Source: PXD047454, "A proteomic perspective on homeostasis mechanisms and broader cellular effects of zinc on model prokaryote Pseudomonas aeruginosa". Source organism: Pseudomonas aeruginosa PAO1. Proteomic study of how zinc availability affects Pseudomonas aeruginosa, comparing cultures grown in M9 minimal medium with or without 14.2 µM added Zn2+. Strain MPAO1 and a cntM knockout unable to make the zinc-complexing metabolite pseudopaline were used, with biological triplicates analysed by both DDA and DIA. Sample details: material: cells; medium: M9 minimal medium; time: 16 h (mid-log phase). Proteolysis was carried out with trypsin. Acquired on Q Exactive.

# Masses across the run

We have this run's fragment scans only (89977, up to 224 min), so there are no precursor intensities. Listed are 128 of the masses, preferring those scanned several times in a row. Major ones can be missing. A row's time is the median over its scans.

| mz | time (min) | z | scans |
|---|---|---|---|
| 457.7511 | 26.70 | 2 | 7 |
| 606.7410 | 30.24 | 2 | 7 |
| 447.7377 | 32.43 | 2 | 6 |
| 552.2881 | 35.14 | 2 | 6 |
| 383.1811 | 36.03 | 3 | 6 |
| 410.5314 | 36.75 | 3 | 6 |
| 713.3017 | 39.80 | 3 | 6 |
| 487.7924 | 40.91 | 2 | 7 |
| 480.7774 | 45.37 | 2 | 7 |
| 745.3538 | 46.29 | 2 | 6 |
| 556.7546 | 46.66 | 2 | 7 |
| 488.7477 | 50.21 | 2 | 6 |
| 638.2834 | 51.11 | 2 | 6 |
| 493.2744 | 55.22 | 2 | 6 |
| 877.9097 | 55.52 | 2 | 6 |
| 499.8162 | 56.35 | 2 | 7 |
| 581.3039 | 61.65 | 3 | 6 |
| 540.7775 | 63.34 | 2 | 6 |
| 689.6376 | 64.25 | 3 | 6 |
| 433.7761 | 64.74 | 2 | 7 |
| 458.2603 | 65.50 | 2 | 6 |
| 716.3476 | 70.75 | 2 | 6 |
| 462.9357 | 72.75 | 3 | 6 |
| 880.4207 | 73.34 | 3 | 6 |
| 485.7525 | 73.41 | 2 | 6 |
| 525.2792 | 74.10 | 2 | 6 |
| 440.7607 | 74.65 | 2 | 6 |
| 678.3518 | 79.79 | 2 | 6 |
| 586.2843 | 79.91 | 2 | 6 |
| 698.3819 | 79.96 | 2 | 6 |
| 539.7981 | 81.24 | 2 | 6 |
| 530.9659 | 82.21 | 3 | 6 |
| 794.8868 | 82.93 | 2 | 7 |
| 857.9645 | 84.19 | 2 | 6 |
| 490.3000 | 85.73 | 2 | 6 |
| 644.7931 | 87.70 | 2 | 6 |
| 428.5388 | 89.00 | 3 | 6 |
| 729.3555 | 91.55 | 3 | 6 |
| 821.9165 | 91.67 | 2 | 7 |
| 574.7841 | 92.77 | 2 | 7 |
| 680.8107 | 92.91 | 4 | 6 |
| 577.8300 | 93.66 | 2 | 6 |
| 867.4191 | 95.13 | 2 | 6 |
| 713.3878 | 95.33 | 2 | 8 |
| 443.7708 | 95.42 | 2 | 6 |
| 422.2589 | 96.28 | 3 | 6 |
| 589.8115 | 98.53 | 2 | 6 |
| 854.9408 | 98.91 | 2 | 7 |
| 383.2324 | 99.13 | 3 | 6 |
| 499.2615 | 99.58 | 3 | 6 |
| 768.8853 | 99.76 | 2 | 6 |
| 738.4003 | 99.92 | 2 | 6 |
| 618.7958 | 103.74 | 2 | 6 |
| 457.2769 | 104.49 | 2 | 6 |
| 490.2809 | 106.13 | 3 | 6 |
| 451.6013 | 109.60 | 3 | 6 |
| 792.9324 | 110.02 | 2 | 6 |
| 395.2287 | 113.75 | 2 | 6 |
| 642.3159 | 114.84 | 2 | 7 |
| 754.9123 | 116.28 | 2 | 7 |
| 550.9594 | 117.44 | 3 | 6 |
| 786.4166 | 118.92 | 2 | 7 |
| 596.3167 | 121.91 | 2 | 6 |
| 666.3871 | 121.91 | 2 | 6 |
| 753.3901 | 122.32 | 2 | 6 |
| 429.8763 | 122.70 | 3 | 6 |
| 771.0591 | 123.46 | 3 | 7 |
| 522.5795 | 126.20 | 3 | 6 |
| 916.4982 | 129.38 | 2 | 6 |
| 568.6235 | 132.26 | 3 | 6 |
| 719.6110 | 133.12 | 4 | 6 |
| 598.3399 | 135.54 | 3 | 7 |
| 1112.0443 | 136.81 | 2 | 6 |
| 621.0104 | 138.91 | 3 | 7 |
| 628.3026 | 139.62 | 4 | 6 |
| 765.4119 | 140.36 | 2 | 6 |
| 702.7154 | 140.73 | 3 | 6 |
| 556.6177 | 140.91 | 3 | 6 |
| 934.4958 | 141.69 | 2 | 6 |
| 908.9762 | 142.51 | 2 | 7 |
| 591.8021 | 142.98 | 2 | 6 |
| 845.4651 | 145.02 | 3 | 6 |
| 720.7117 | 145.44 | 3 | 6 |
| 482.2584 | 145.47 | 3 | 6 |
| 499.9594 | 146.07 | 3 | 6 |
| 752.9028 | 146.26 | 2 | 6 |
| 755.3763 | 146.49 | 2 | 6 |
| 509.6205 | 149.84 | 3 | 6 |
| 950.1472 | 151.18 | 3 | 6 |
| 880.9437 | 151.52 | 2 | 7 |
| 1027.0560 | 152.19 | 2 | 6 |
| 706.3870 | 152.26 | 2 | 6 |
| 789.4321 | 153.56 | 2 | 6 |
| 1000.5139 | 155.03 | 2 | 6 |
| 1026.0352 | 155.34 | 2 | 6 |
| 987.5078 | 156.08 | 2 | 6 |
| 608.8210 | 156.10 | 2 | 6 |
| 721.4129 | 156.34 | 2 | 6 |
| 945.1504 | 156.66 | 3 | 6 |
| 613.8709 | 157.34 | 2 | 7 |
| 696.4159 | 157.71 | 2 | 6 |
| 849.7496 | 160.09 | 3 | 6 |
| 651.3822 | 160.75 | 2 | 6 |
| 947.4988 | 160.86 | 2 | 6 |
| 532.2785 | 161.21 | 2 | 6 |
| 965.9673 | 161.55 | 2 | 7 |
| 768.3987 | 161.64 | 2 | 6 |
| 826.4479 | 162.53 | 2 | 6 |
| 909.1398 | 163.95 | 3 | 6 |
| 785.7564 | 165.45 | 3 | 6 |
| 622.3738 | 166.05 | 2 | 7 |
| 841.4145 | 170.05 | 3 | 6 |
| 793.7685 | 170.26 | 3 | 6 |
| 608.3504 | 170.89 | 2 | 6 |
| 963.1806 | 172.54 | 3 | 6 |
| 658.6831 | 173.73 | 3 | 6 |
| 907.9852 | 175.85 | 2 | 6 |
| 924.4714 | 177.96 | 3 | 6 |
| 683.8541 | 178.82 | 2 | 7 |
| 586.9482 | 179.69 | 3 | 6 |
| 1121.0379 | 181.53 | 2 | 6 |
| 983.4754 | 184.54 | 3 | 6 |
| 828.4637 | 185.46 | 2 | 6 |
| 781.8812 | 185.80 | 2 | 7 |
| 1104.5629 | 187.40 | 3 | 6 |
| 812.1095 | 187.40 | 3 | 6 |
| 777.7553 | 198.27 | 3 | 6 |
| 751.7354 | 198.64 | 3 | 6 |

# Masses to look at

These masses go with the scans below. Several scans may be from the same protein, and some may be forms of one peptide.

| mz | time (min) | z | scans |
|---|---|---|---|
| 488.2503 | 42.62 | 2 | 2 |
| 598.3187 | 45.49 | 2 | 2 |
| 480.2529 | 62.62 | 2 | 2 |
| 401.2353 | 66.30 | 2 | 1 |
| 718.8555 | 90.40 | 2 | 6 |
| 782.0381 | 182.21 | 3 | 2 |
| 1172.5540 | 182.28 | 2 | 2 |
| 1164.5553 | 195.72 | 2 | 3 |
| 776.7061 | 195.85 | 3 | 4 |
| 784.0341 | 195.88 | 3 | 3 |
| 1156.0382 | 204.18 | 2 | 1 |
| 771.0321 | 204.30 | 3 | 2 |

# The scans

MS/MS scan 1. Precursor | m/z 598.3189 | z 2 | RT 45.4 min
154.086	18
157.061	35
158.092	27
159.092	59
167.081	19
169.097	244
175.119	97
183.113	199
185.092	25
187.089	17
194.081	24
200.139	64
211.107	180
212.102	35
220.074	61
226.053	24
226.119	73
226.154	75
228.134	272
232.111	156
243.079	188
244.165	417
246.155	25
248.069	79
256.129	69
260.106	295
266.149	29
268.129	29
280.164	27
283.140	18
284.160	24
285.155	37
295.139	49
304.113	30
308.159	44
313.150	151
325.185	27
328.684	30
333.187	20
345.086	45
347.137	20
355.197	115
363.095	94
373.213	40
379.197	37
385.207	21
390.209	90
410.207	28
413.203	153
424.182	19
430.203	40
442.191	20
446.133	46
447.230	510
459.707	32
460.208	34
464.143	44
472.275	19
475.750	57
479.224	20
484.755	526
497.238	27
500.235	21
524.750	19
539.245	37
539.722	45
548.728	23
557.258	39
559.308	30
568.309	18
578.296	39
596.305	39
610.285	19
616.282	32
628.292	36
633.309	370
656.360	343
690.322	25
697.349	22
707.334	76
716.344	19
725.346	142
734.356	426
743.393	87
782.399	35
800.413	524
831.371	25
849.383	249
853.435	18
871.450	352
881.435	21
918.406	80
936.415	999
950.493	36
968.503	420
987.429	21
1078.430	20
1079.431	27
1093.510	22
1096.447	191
Identified fragments: {"y2 +PK": 244.165, "y4 +VE": 472.275, "y5 +S": 559.308, "y6 +P": 656.360, "y6++": 328.684, "y7 +S": 743.393, "y8 +G": 800.413, "y9 +A": 871.450, "y10 +P": 968.503, "y10++": 484.755, "b2 +LN": 228.134, "b3 +P": 325.185, "y2-H2O": 226.154, "y3-H2O": 355.197, "y8-H2O": 782.399, "y9-H2O": 853.435, "y10-H2O": 950.493, "y10-H2O++": 475.750, "b2-NH3": 211.107, "b3-NH3": 308.159, "b4-NH3": 379.197, "b8-NH3": 707.334, "a2": 200.139, "int PAG": 226.119, "int PSV-H2O": 266.149, "int NPA": 283.140, "int PSV": 284.160, "int PAGS": 313.150, "int PSVE": 413.203, "int PAGSPS": 497.238}
Peptide: LNPAGSPSVEPK (99%)
Probably co-isolated: VC(+57.02)SDTWGGSAR (2+, m/z 598.26): y1 175.119, y2 246.155, b2 260.106, y3 333.187, b3 347.137, y4 390.209, y5 447.230, y6 633.309, y7 734.356, y8 849.383, y9 936.415, y10 1096.447

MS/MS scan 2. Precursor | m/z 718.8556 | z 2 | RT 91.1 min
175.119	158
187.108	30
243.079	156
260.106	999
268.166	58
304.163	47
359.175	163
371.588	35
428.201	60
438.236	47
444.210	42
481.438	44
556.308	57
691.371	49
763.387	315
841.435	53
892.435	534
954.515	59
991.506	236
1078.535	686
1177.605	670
Identified fragments: {"y1 +R": 175.119, "y2 +E": 304.163, "y7": 763.387, "y8 +E": 892.435, "y9 +V": 991.506, "y10 +S": 1078.535, "y11 +V": 1177.605, "b2 +MQ": 260.106, "b3 +V": 359.175, "b2-NH3": 243.079, "b4-H2O": 428.201, "int VS": 187.108}
Peptide: MQVSVESTSALER (99%)

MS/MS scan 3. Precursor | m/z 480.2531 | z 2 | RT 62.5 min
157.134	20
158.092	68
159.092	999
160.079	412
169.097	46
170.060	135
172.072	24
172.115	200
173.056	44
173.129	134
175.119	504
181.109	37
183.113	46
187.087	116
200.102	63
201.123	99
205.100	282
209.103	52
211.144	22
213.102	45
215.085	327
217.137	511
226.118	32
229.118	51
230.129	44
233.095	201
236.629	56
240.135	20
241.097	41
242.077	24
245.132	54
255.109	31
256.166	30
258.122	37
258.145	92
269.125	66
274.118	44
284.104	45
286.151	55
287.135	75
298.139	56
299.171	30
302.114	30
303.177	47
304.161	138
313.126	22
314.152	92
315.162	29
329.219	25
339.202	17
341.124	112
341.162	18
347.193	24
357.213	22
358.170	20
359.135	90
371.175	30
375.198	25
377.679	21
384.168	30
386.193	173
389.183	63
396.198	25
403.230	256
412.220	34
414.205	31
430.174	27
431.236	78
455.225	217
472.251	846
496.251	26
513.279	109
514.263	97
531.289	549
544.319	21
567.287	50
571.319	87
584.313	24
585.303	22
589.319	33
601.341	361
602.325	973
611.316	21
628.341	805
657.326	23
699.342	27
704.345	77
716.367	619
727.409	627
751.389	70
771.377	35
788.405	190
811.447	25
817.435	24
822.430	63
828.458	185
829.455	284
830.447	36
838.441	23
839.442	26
Identified fragments: {"y1 +R": 175.119, "y2 +E": 304.161, "y3 +A": 375.198, "y4 +P": 472.251, "y4++": 236.629, "y5 +V": 571.319, "y6 +G": 628.341, "y7 +V": 727.409, "y8 +T": 828.458, "b2 +MT": 233.095, "b4 +VG": 389.183, "b6 +VP": 585.303, "y1-NH3": 158.092, "y2-H2O": 286.151, "y2-NH3": 287.135, "y3-NH3": 358.170, "y4-NH3": 455.225, "y6-NH3": 611.316, "b2-H2O": 215.085, "b3-H2O": 314.152, "b4-H2O": 371.175, "a2": 205.100, "int TVG-H2O": 240.135, "int VGV": 256.166, "int TVG": 258.145, "int PAE": 298.139, "int TVGV": 357.213}
Peptide: MTVGVPAER (99%)
Probably co-isolated: GDWAQVER (2+, m/z 480.73): b2 173.056, b3 359.135, y3 403.230, b4 430.174, y4 531.289, y5 602.325, y6 788.405

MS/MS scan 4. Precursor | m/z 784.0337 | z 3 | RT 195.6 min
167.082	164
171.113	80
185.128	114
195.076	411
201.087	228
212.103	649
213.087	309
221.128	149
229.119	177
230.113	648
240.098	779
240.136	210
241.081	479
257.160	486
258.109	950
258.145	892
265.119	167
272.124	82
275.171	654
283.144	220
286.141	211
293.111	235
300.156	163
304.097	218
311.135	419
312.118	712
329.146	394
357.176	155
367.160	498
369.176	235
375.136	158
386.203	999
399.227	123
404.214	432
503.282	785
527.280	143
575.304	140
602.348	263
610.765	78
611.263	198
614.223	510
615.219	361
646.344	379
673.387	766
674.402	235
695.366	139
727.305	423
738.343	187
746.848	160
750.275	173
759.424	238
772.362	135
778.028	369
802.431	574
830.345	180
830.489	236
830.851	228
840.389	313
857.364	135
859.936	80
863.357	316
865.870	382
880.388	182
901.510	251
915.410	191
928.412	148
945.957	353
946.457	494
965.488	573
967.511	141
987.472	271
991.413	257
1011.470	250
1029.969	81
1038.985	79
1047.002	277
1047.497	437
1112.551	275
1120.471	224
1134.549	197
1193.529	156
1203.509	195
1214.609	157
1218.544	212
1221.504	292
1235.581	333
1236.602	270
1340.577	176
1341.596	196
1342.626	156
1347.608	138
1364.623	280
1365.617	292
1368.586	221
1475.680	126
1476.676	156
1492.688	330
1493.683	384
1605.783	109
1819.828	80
Identified fragments: {"y2 +QK": 275.171, "y3 +E": 404.214, "y4 +V": 503.282, "y5 +V": 602.348, "y6 +A": 673.387, "y7 +E": 802.431, "y8 +Y": 965.488, "y9 +F": 1112.551, "y11 +E(+21.98)T": 1364.623, "y12 +Q": 1492.688, "y12++": 746.848, "y13 +I": 1605.783, "y14++ +L": 859.936, "y16++ +GD": 945.957, "y17++ +M": 1011.470, "y18++ +A": 1047.002, "b2 +QE": 258.109, "b3 +A": 329.146, "y2-H2O": 257.160, "y2-NH3": 258.145, "y3-H2O": 386.203, "y11-NH3": 1347.608, "y12-NH3": 1475.680, "y12-NH3++": 738.343, "b2-H2O": 240.098, "b2-NH3": 241.081, "b3-H2O": 311.135, "b3-NH3": 312.118, "b6-H2O": 614.223, "b7-H2O": 727.305, "b8-H2O": 840.389, "b10-NH3": 1120.471, "b11-NH3": 1221.504, "b12-NH3": 1368.586, "a2": 230.113, "precursor-H2O+++": 778.028, "int AV": 171.113, "int EA": 201.087, "int DL": 229.119, "int YE-CO": 265.119, "int GDL": 286.141, "int YE": 293.111, "int EAV": 300.156, "int MGD": 304.097, "int VEQ": 357.176, "int AMGD": 375.136, "int GDLI": 399.227, "y16++ isotope": 946.457, "y18++ isotope": 1047.497, "y11 isotope": 1365.617, "y12-NH3 isotope": 1476.676, "y12 isotope": 1493.683}
Peptide: QEAMGDLIQETFYEAVVEQK plus a sodium ion in place of a proton (+21.982 Da), site not determined (90%)

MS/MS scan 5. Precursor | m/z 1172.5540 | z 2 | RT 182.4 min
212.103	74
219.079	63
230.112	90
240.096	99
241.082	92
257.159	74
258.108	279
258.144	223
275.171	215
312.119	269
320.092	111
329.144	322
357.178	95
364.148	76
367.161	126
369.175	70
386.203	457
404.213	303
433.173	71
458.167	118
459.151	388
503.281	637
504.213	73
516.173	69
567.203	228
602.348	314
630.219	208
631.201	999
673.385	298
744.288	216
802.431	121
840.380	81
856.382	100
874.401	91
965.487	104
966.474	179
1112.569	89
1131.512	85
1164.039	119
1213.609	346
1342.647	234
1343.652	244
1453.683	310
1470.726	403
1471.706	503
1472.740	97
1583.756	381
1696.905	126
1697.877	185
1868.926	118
Relative to scan 4, the neutral mass is about 5.99 Da lighter. Shared peaks include scan 4's y2, y3, y4, y5, y6, y7, y8 and y9.
Identified fragments: {"y2 +QK": 275.171, "y3 +E": 404.213, "y4 +V": 503.281, "y5 +V": 602.348, "y6 +A": 673.385, "y7 +E": 802.431, "y8 +Y": 965.487, "y9 +F": 1112.569, "y10 +T": 1213.609, "y11 +E": 1342.647, "y12 +Q": 1470.726, "y16": 1868.926, "b2 +QE": 258.108, "b3 +A": 329.144, "b8": 874.401, "b10 +QE": 1131.512, "y2-H2O": 257.159, "y2-NH3": 258.144, "y3-H2O": 386.203, "y12-NH3": 1453.683, "b2-H2O": 240.096, "b2-NH3": 241.082, "b3-NH3": 312.119, "b4-H2O": 458.167, "b4-NH3": 459.151, "b5-NH3": 516.173, "b6-H2O": 630.219, "b6-NH3": 631.201, "b7-NH3": 744.288, "b8-H2O": 856.382, "a2": 230.112, "precursor-NH3++": 1164.039, "int AM(+15.99)": 219.079, "int M(+15.99)GD": 320.092, "int VEQ": 357.178, "int YEA": 364.148, "int M(+15.99)GDL": 433.173, "y11 isotope": 1343.652}
Peptide: QEAM(+15.99)GDLIQETFYEAVVEQK (99%)

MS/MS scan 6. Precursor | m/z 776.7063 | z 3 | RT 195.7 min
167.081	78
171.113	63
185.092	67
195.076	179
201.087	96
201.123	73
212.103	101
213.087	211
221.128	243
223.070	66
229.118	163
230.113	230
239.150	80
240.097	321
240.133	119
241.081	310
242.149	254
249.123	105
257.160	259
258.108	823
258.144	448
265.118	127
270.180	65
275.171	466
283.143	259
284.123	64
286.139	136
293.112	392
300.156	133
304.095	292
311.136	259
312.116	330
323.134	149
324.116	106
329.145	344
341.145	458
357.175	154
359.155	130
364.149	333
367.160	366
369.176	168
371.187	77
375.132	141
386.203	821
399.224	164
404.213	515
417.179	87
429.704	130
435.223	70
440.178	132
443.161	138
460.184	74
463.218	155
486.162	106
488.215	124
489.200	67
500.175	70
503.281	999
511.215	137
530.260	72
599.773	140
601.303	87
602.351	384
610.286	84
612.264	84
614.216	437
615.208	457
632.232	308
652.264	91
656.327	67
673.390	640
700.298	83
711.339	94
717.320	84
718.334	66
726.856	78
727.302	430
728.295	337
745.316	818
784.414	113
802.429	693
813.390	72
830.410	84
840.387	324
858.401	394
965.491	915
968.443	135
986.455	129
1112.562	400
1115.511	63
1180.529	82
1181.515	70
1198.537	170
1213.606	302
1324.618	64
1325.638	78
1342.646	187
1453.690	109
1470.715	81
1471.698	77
Compared with scan 5, the neutral mass is about 16.00 Da lighter. The peaks in common include that scan's y5, y6, y7, y8, y9, y10, y11 and y12. Moved by the same mass: that scan's b8 to 858.401, b10 to 1115.511.
Identified fragments: {"y2 +QK": 275.171, "y3 +E": 404.213, "y4 +V": 503.281, "y5 +V": 602.351, "y6 +A": 673.390, "y7 +E": 802.429, "y8 +Y": 965.491, "y9 +F": 1112.562, "y10 +T": 1213.606, "y11 +E": 1342.646, "y12 +Q": 1470.715, "b2 +QE": 258.108, "b3 +A": 329.145, "b4 +M": 460.184, "b6 +GD": 632.232, "b7 +L": 745.316, "b8 +I": 858.401, "b9 +Q": 986.455, "b10 +E": 1115.511, "y2-H2O": 257.160, "y2-NH3": 258.144, "y3-H2O": 386.203, "y7-H2O": 784.414, "y12-NH3": 1453.690, "y12-H2O++": 726.856, "b2-H2O": 240.097, "b2-NH3": 241.081, "b3-H2O": 311.136, "b3-NH3": 312.116, "b4-NH3": 443.161, "b5-NH3": 500.175, "b6-H2O": 614.216, "b6-NH3": 615.208, "b7-H2O": 727.302, "b7-NH3": 728.295, "b8-H2O": 840.387, "b9-H2O": 968.443, "b11-H2O": 1198.537, "a2": 230.113, "a7": 717.320, "a8": 830.410, "int AV": 171.113, "int EA": 201.087, "int DL-CO": 201.123, "int TF-CO": 221.128, "int DL": 229.118, "int IQ": 242.149, "int TF": 249.123, "int YE-CO": 265.118, "int AVV": 270.180, "int GDL": 286.139, "int YE": 293.112, "int EAV": 300.156, "int MGD": 304.095, "int QET-H2O": 341.145, "int VEQ": 357.175, "int QET": 359.155, "int YEA": 364.149, "int AMGD": 375.132, "int GDLI": 399.224, "int MGDL": 417.179, "int FYE": 440.178, "int YEAV": 463.218, "int FYEA": 511.215}
Peptide: QEAMGDLIQETFYEAVVEQK (99%)

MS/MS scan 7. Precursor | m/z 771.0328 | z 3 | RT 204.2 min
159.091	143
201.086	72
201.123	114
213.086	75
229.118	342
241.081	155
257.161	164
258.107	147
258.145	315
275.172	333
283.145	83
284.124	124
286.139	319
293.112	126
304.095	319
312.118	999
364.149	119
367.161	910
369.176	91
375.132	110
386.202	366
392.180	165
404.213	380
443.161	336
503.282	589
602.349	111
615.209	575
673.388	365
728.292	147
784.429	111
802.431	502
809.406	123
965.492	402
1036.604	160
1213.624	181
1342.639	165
Compared with scan 6, the neutral mass is about 17.02 Da lighter. The peaks in common include scan 6's y2, y3, y4, y5, y6, y7, y8 and y11. Moved by the same mass: that scan's b2 to 241.081, b3 to 312.118, b4 to 443.161, b6 to 615.209, b7 to 728.292.
Identified fragments: {"y2 +QK": 275.172, "y3 +E": 404.213, "y4 +V": 503.282, "y5 +V": 602.349, "y6 +A": 673.388, "y7 +E": 802.431, "y8 +Y": 965.492, "y11 +ETF": 1342.639, "b2 +(-17.03)-QE": 241.081, "b3 +A": 312.118, "b4 +M": 443.161, "b6 +GD": 615.209, "b7 +L": 728.292, "y2-H2O": 257.161, "y2-NH3": 258.145, "y3-H2O": 386.202, "a2": 213.086, "a3": 284.124, "int EA": 201.086, "int DL-CO": 201.123, "int DL": 229.118, "int QE": 258.107, "int GDL": 286.139, "int YE": 293.112, "int MGD": 304.095, "int YEA": 364.149, "int AMGD": 375.132}
Peptide: (-17.03)-QEAMGDLIQETFYEAVVEQK (99%)

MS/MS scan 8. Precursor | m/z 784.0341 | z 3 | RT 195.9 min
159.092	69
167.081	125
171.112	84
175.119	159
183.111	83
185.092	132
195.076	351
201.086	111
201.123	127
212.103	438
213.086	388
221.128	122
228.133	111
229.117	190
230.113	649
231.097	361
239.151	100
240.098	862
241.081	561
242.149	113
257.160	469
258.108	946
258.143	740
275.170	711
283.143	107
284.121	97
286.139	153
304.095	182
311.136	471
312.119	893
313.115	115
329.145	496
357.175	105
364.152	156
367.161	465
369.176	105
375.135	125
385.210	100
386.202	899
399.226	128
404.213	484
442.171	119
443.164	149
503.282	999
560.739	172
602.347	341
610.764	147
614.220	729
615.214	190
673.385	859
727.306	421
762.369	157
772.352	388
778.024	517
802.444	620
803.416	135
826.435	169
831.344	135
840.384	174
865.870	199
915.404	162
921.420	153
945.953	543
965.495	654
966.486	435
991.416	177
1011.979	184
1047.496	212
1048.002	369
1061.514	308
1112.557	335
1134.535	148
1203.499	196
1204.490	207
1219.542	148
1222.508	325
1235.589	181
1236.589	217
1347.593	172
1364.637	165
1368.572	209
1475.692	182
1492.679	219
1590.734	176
Same precursor as scan 4 and at about the same time. Recurring here: that scan's y4, y5, y6, y8, y9, y11, y12 and y16++.
Identified fragments: {"y2 +QK": 275.170, "y3 +E": 404.213, "y4 +V": 503.282, "y5 +V": 602.347, "y6 +A": 673.385, "y8 +YE": 965.495, "y9 +F": 1112.557, "y11 +E(+21.98)T": 1364.637, "y12 +Q": 1492.679, "y16++": 945.953, "b2 +QE": 258.108, "b3 +A": 329.145, "y2-H2O": 257.160, "y2-NH3": 258.143, "y3-H2O": 386.202, "y11-NH3": 1347.593, "b2-H2O": 240.098, "b2-NH3": 241.081, "b3-H2O": 311.136, "b3-NH3": 312.119, "b4-H2O": 442.171, "b4-NH3": 443.164, "b6-H2O": 614.220, "b6-NH3": 615.214, "b7-H2O": 727.306, "b8-H2O": 840.384, "b12-NH3": 1368.572, "a2": 230.113, "precursor-H2O+++": 778.024, "int AV": 171.112, "int EA": 201.086, "int DL-CO": 201.123, "int DL": 229.117, "int IQ": 242.149, "int GDL": 286.139, "int MGD": 304.095, "int VEQ": 357.175, "int YEA": 364.152, "int AMGD": 375.135}
Peptide: QEAMGDLIQETFYEAVVEQK plus a sodium ion in place of a proton (+21.982 Da), site not determined (90%)

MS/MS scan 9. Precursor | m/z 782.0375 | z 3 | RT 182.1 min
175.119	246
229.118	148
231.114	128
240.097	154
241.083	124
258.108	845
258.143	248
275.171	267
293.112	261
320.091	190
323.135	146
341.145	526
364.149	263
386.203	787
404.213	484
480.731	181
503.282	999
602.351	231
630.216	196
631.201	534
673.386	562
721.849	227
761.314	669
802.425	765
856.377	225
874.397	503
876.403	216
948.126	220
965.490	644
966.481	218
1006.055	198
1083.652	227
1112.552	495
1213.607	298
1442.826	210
Same neutral mass as scan 5, in a different charge state and at about the same time. Recurring here: scan 5's y3, y4, y5, y6, y7, y8, y9 and y10.
Identified fragments: {"y2 +QK": 275.171, "y3 +E": 404.213, "y4 +V": 503.282, "y5 +V": 602.351, "y6 +A": 673.386, "y7 +E": 802.425, "y8 +Y": 965.490, "y9 +F": 1112.552, "y10 +T": 1213.607, "b2 +QE": 258.108, "b7": 761.314, "b8 +I": 874.397, "y2-NH3": 258.143, "y3-H2O": 386.203, "b2-H2O": 240.097, "b2-NH3": 241.083, "b6-H2O": 630.216, "b6-NH3": 631.201, "b8-H2O": 856.377, "int DL": 229.118, "int YE": 293.112, "int M(+15.99)GD": 320.091, "int YEA": 364.149}
Peptide: QEAM(+15.99)GDLIQETFYEAVVEQK (99%)

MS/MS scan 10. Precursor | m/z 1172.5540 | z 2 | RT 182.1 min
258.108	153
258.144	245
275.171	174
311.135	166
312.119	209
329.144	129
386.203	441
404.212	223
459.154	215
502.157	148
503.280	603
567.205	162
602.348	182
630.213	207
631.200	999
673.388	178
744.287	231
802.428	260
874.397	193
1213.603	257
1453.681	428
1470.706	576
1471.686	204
The same precursor as scan 5 and at about the same time. Shared peaks include that scan's y2, y3, y4, y5, y6, y7, y10 and y12.
Identified fragments: {"y2 +QK": 275.171, "y3 +E": 404.212, "y4 +V": 503.280, "y5 +V": 602.348, "y6 +A": 673.388, "y7 +E": 802.428, "y10 +TFY": 1213.603, "y12 +QE": 1470.706, "b2 +QE": 258.108, "b3 +A": 329.144, "b8": 874.397, "y2-NH3": 258.144, "y3-H2O": 386.203, "y12-NH3": 1453.681, "b3-H2O": 311.135, "b3-NH3": 312.119, "b4-NH3": 459.154, "b6-H2O": 630.213, "b6-NH3": 631.200, "b7-NH3": 744.287}
Peptide: QEAM(+15.99)GDLIQETFYEAVVEQK (99%)

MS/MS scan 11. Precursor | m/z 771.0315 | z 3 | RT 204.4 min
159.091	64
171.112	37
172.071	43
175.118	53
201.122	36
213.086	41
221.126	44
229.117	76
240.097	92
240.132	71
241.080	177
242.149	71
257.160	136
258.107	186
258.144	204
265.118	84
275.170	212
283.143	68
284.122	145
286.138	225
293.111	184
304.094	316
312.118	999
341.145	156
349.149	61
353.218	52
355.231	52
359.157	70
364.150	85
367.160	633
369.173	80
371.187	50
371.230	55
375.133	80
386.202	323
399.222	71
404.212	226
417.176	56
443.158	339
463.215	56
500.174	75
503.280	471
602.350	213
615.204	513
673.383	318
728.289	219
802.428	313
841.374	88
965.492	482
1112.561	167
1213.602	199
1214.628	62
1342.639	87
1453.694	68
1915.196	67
The same precursor as scan 7 and at about the same time. The peaks in common include scan 7's y2, y3, y4, y5, y6, y7, y8 and y11.
Identified fragments: {"y2 +QK": 275.170, "y3 +E": 404.212, "y4 +V": 503.280, "y5 +V": 602.350, "y6 +A": 673.383, "y7 +E": 802.428, "y8 +Y": 965.492, "y9 +F": 1112.561, "y10 +T": 1213.602, "y11 +E": 1342.639, "b2 +(-17.03)-QE": 241.080, "b3 +A": 312.118, "b4 +M": 443.158, "b5 +G": 500.174, "b6 +D": 615.204, "b7 +L": 728.289, "b8 +I": 841.374, "y2-H2O": 257.160, "y2-NH3": 258.144, "y3-H2O": 386.202, "y12-NH3": 1453.694, "a2": 213.086, "a3": 284.122, "int AV": 171.112, "int DL-CO": 201.122, "int DL": 229.117, "int QE-H2O": 240.097, "int IQ": 242.149, "int QE": 258.107, "int YE-CO": 265.118, "int GDL": 286.138, "int YE": 293.111, "int MGD": 304.094, "int QET-H2O": 341.145, "int LIQ": 355.231, "int QET": 359.157, "int YEA": 364.150, "int AMGD": 375.133, "int GDLI": 399.222, "int MGDL": 417.176, "int YEAV": 463.215}
Peptide: (-17.03)-QEAMGDLIQETFYEAVVEQK (99%)

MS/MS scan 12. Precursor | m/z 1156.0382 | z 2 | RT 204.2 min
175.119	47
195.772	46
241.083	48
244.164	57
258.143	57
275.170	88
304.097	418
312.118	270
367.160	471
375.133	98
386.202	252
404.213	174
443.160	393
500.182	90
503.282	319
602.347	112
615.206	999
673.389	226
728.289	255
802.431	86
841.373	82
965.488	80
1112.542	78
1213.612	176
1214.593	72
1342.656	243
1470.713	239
The same neutral mass as scan 11, in a different charge state and at about the same time. Recurring here: that scan's y4, y5, y6, y7, y8, y9, y10 and y11.
Identified fragments: {"y2 +QK": 275.170, "y3 +E": 404.213, "y4 +V": 503.282, "y5 +V": 602.347, "y6 +A": 673.389, "y7 +E": 802.431, "y8 +Y": 965.488, "y9 +F": 1112.542, "y10 +T": 1213.612, "y11 +E": 1342.656, "y12 +Q": 1470.713, "b2 +(-17.03)-QE": 241.083, "b3 +A": 312.118, "b4 +M": 443.160, "b5 +G": 500.182, "b6 +D": 615.206, "b7 +L": 728.289, "b8 +I": 841.373, "y2-NH3": 258.143, "y3-H2O": 386.202, "int MGD": 304.097, "int AMGD": 375.133}
Peptide: (-17.03)-QEAMGDLIQETFYEAVVEQK (99%)

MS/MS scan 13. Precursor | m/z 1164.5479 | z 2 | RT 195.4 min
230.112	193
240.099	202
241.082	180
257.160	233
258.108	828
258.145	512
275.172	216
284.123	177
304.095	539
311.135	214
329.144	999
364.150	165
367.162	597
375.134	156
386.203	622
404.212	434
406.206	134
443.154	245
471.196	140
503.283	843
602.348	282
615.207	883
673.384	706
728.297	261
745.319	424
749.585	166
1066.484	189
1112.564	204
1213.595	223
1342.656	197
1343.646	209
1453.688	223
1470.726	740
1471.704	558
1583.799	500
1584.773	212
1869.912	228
Same neutral mass as scan 6, at another charge and at about the same time. Recurring here: scan 6's y3, y4, y5, y6, y9, y10, y11 and y12.
Identified fragments: {"y2 +QK": 275.172, "y3 +E": 404.212, "y4 +V": 503.283, "y5 +V": 602.348, "y6 +A": 673.384, "y9 +FYE": 1112.564, "y10 +T": 1213.595, "y11 +E": 1342.656, "y12 +Q": 1470.726, "y13 +I": 1583.799, "b2 +QE": 258.108, "b3 +A": 329.144, "b7": 745.319, "y2-H2O": 257.160, "y2-NH3": 258.145, "y3-H2O": 386.203, "y12-NH3": 1453.688, "b2-H2O": 240.099, "b2-NH3": 241.082, "b3-H2O": 311.135, "b4-NH3": 443.154, "b6-NH3": 615.207, "b7-NH3": 728.297, "a2": 230.112, "int MGD": 304.095, "int YEA": 364.150, "int AMGD": 375.134}
Peptide: QEAMGDLIQETFYEAVVEQK (90%)

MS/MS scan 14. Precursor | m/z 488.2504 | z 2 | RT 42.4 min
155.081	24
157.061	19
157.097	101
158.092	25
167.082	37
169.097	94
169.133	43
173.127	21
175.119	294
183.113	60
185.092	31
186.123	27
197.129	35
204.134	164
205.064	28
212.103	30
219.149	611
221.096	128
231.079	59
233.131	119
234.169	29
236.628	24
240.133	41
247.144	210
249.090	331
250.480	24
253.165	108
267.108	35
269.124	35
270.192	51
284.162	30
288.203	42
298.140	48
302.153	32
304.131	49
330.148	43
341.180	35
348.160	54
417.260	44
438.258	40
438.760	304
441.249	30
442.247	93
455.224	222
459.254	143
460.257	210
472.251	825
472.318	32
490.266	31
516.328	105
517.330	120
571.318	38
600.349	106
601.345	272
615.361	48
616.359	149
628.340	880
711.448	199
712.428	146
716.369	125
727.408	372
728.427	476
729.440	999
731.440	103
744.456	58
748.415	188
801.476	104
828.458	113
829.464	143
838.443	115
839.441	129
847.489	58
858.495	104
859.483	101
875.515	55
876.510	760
Relative to scan 3, the neutral mass is about 15.99 Da heavier. The peaks in common include scan 3's y1, y4, y4++, y5, y6, y7 and y8. Shifted by that mass: that scan's b2 to 249.090.
Identified fragments: {"y1 +R": 175.119, "y4 +PAE": 472.251, "y4++": 236.628, "y5 +V": 571.318, "y6 +G": 628.340, "y7 +V": 727.408, "y8 +T": 828.458, "b2 +M(+15.99)T": 249.090, "b3 +V": 348.160, "y1-NH3": 158.092, "y4-NH3": 455.224, "b2-CH4SO": 185.092, "b2-H2O": 231.079, "b3-CH4SO": 284.162, "b3-H2O": 330.148, "b4-CH4SO": 341.180, "a2": 221.096, "int PAE": 298.140}
Peptide: M(+15.99)TVGVPAER (99%)
Probably co-isolated: VFLRPGTGK (2+, m/z 487.79): y2 204.134, b2 247.144, y5 459.254, b4 516.328, y6 615.361, y8 875.515

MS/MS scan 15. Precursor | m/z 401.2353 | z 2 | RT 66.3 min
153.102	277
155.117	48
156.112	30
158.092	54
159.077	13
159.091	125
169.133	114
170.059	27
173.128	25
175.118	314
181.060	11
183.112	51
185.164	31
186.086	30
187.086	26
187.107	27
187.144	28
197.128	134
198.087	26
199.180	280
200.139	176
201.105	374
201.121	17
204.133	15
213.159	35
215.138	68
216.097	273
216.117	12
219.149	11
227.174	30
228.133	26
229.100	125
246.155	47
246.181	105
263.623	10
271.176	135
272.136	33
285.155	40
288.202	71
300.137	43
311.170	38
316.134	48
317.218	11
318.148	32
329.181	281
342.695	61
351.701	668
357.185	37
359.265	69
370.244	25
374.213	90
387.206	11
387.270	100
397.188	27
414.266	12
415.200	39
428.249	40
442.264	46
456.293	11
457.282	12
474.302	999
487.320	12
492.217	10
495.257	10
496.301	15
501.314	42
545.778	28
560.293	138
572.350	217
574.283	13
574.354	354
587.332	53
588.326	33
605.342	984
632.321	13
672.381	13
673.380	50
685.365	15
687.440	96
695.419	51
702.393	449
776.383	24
Identified fragments: {"y1 +R": 175.118, "y2 +I": 288.202, "y3 +V": 387.270, "y4 +S": 474.302, "y5 +M": 605.342, "y6 +P": 702.393, "y6++": 351.701, "b2 +VP": 197.128, "b4 +MS": 415.200, "y1-NH3": 158.092, "y2-NH3": 271.176, "y3-NH3": 370.244, "y4-H2O": 456.293, "y5-H2O": 587.332, "y6-NH3": 685.365, "y6-H2O++": 342.695, "b4-H2O": 397.188, "a2": 169.133, "a4": 387.206, "int VI-CO": 185.164, "int SV": 187.107, "int PM-CO": 201.105, "int VI": 213.159, "int PM": 229.100, "int MSV-H2O": 300.137, "int PMS": 316.134, "int MSV": 318.148}
Peptide: VPMSVIR (99%)

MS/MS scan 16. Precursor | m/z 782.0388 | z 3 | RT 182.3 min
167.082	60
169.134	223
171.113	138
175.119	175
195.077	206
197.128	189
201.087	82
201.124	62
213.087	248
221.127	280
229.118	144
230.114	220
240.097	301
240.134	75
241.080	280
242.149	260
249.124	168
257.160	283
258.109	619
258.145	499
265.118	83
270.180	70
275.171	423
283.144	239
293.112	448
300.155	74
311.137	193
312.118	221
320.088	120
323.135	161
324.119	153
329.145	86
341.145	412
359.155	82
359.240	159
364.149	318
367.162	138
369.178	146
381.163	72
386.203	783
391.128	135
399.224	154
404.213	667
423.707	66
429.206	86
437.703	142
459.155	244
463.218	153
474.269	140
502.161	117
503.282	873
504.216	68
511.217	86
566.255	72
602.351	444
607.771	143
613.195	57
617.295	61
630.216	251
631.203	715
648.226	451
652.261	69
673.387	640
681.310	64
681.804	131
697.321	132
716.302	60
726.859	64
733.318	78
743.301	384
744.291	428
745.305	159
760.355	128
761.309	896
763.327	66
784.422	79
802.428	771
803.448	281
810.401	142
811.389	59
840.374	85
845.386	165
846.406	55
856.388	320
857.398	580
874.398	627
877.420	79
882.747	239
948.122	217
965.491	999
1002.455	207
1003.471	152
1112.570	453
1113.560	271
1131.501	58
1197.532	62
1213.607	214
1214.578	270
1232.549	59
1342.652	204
The same neutral mass as scan 5, at another charge and at about the same time. Recurring here: that scan's y4, y5, y6, y7, y8, y9, y10 and y11.
Identified fragments: {"y2 +QK": 275.171, "y3 +E": 404.213, "y4 +V": 503.282, "y5 +V": 602.351, "y6 +A": 673.387, "y7 +E": 802.428, "y8 +Y": 965.491, "y9 +F": 1112.570, "y10 +T": 1213.607, "y11 +E": 1342.652, "b2 +QE": 258.109, "b3 +A": 329.145, "b6 +M(+15.99)GD": 648.226, "b7 +L": 761.309, "b8 +I": 874.398, "b9 +Q": 1002.455, "b10 +E": 1131.501, "b11 +T": 1232.549, "y2-H2O": 257.160, "y2-NH3": 258.145, "y3-H2O": 386.203, "y7-H2O": 784.422, "y12-H2O++": 726.859, "b2-H2O": 240.097, "b2-NH3": 241.080, "b3-H2O": 311.137, "b3-NH3": 312.118, "b4-NH3": 459.155, "b6-H2O": 630.216, "b6-NH3": 631.203, "b7-H2O": 743.301, "b7-NH3": 744.291, "b8-CH4SO": 810.401, "b8-H2O": 856.388, "a2": 230.114, "a7": 733.318, "a8": 846.406, "int AV": 171.113, "int EA": 201.087, "int DL-CO": 201.124, "int TF-CO": 221.127, "int DL": 229.118, "int IQ": 242.149, "int TF": 249.124, "int YE-CO": 265.118, "int AVV": 270.180, "int YE": 293.112, "int EAV": 300.155, "int M(+15.99)GD": 320.088, "int QET-H2O": 341.145, "int QET": 359.155, "int YEA": 364.149, "int AM(+15.99)GD": 391.128, "int GDLI": 399.224, "int YEAV": 463.218, "int FYEA": 511.217}
Peptide: QEAM(+15.99)GDLIQETFYEAVVEQK (99%)

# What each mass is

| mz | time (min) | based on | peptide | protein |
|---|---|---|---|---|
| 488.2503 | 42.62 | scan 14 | M(+15.99)TVGVPAER | tig |
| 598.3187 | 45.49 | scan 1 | LNPAGSPSVEPK | tig |
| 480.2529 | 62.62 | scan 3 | MTVGVPAER | tig |
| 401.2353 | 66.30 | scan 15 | VPMSVIR | tig |
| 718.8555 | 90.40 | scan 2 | MQVSVESTSALER | tig |
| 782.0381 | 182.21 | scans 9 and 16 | QEAM(+15.99)GDLIQETFYEAVVEQK | tig |
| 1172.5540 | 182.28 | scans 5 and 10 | QEAM(+15.99)GDLIQETFYEAVVEQK | tig |
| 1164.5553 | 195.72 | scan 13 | QEAMGDLIQETFYEAVVEQK | tig |
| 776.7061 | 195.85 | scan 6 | QEAMGDLIQETFYEAVVEQK | tig |
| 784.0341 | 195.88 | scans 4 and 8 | QEAMGDLIQETFYEAVVEQK with a sodium ion in place of a proton (+21.982 Da); the site is not settled | tig |
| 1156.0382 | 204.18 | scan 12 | (-17.03)-QEAMGDLIQETFYEAVVEQK | tig |
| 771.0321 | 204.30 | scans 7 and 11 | (-17.03)-QEAMGDLIQETFYEAVVEQK | tig |

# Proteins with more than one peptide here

- Scans 1, 2, 3, 4, 5, 6, 7, 8, 9, 10, 11, 12, 13, 14, 15 and 16: 5 peptides of Trigger factor (tig, Q9I2U2). These scans cover residues 1-13, 15-23, 49-55 and 64-95 of its 436 residues.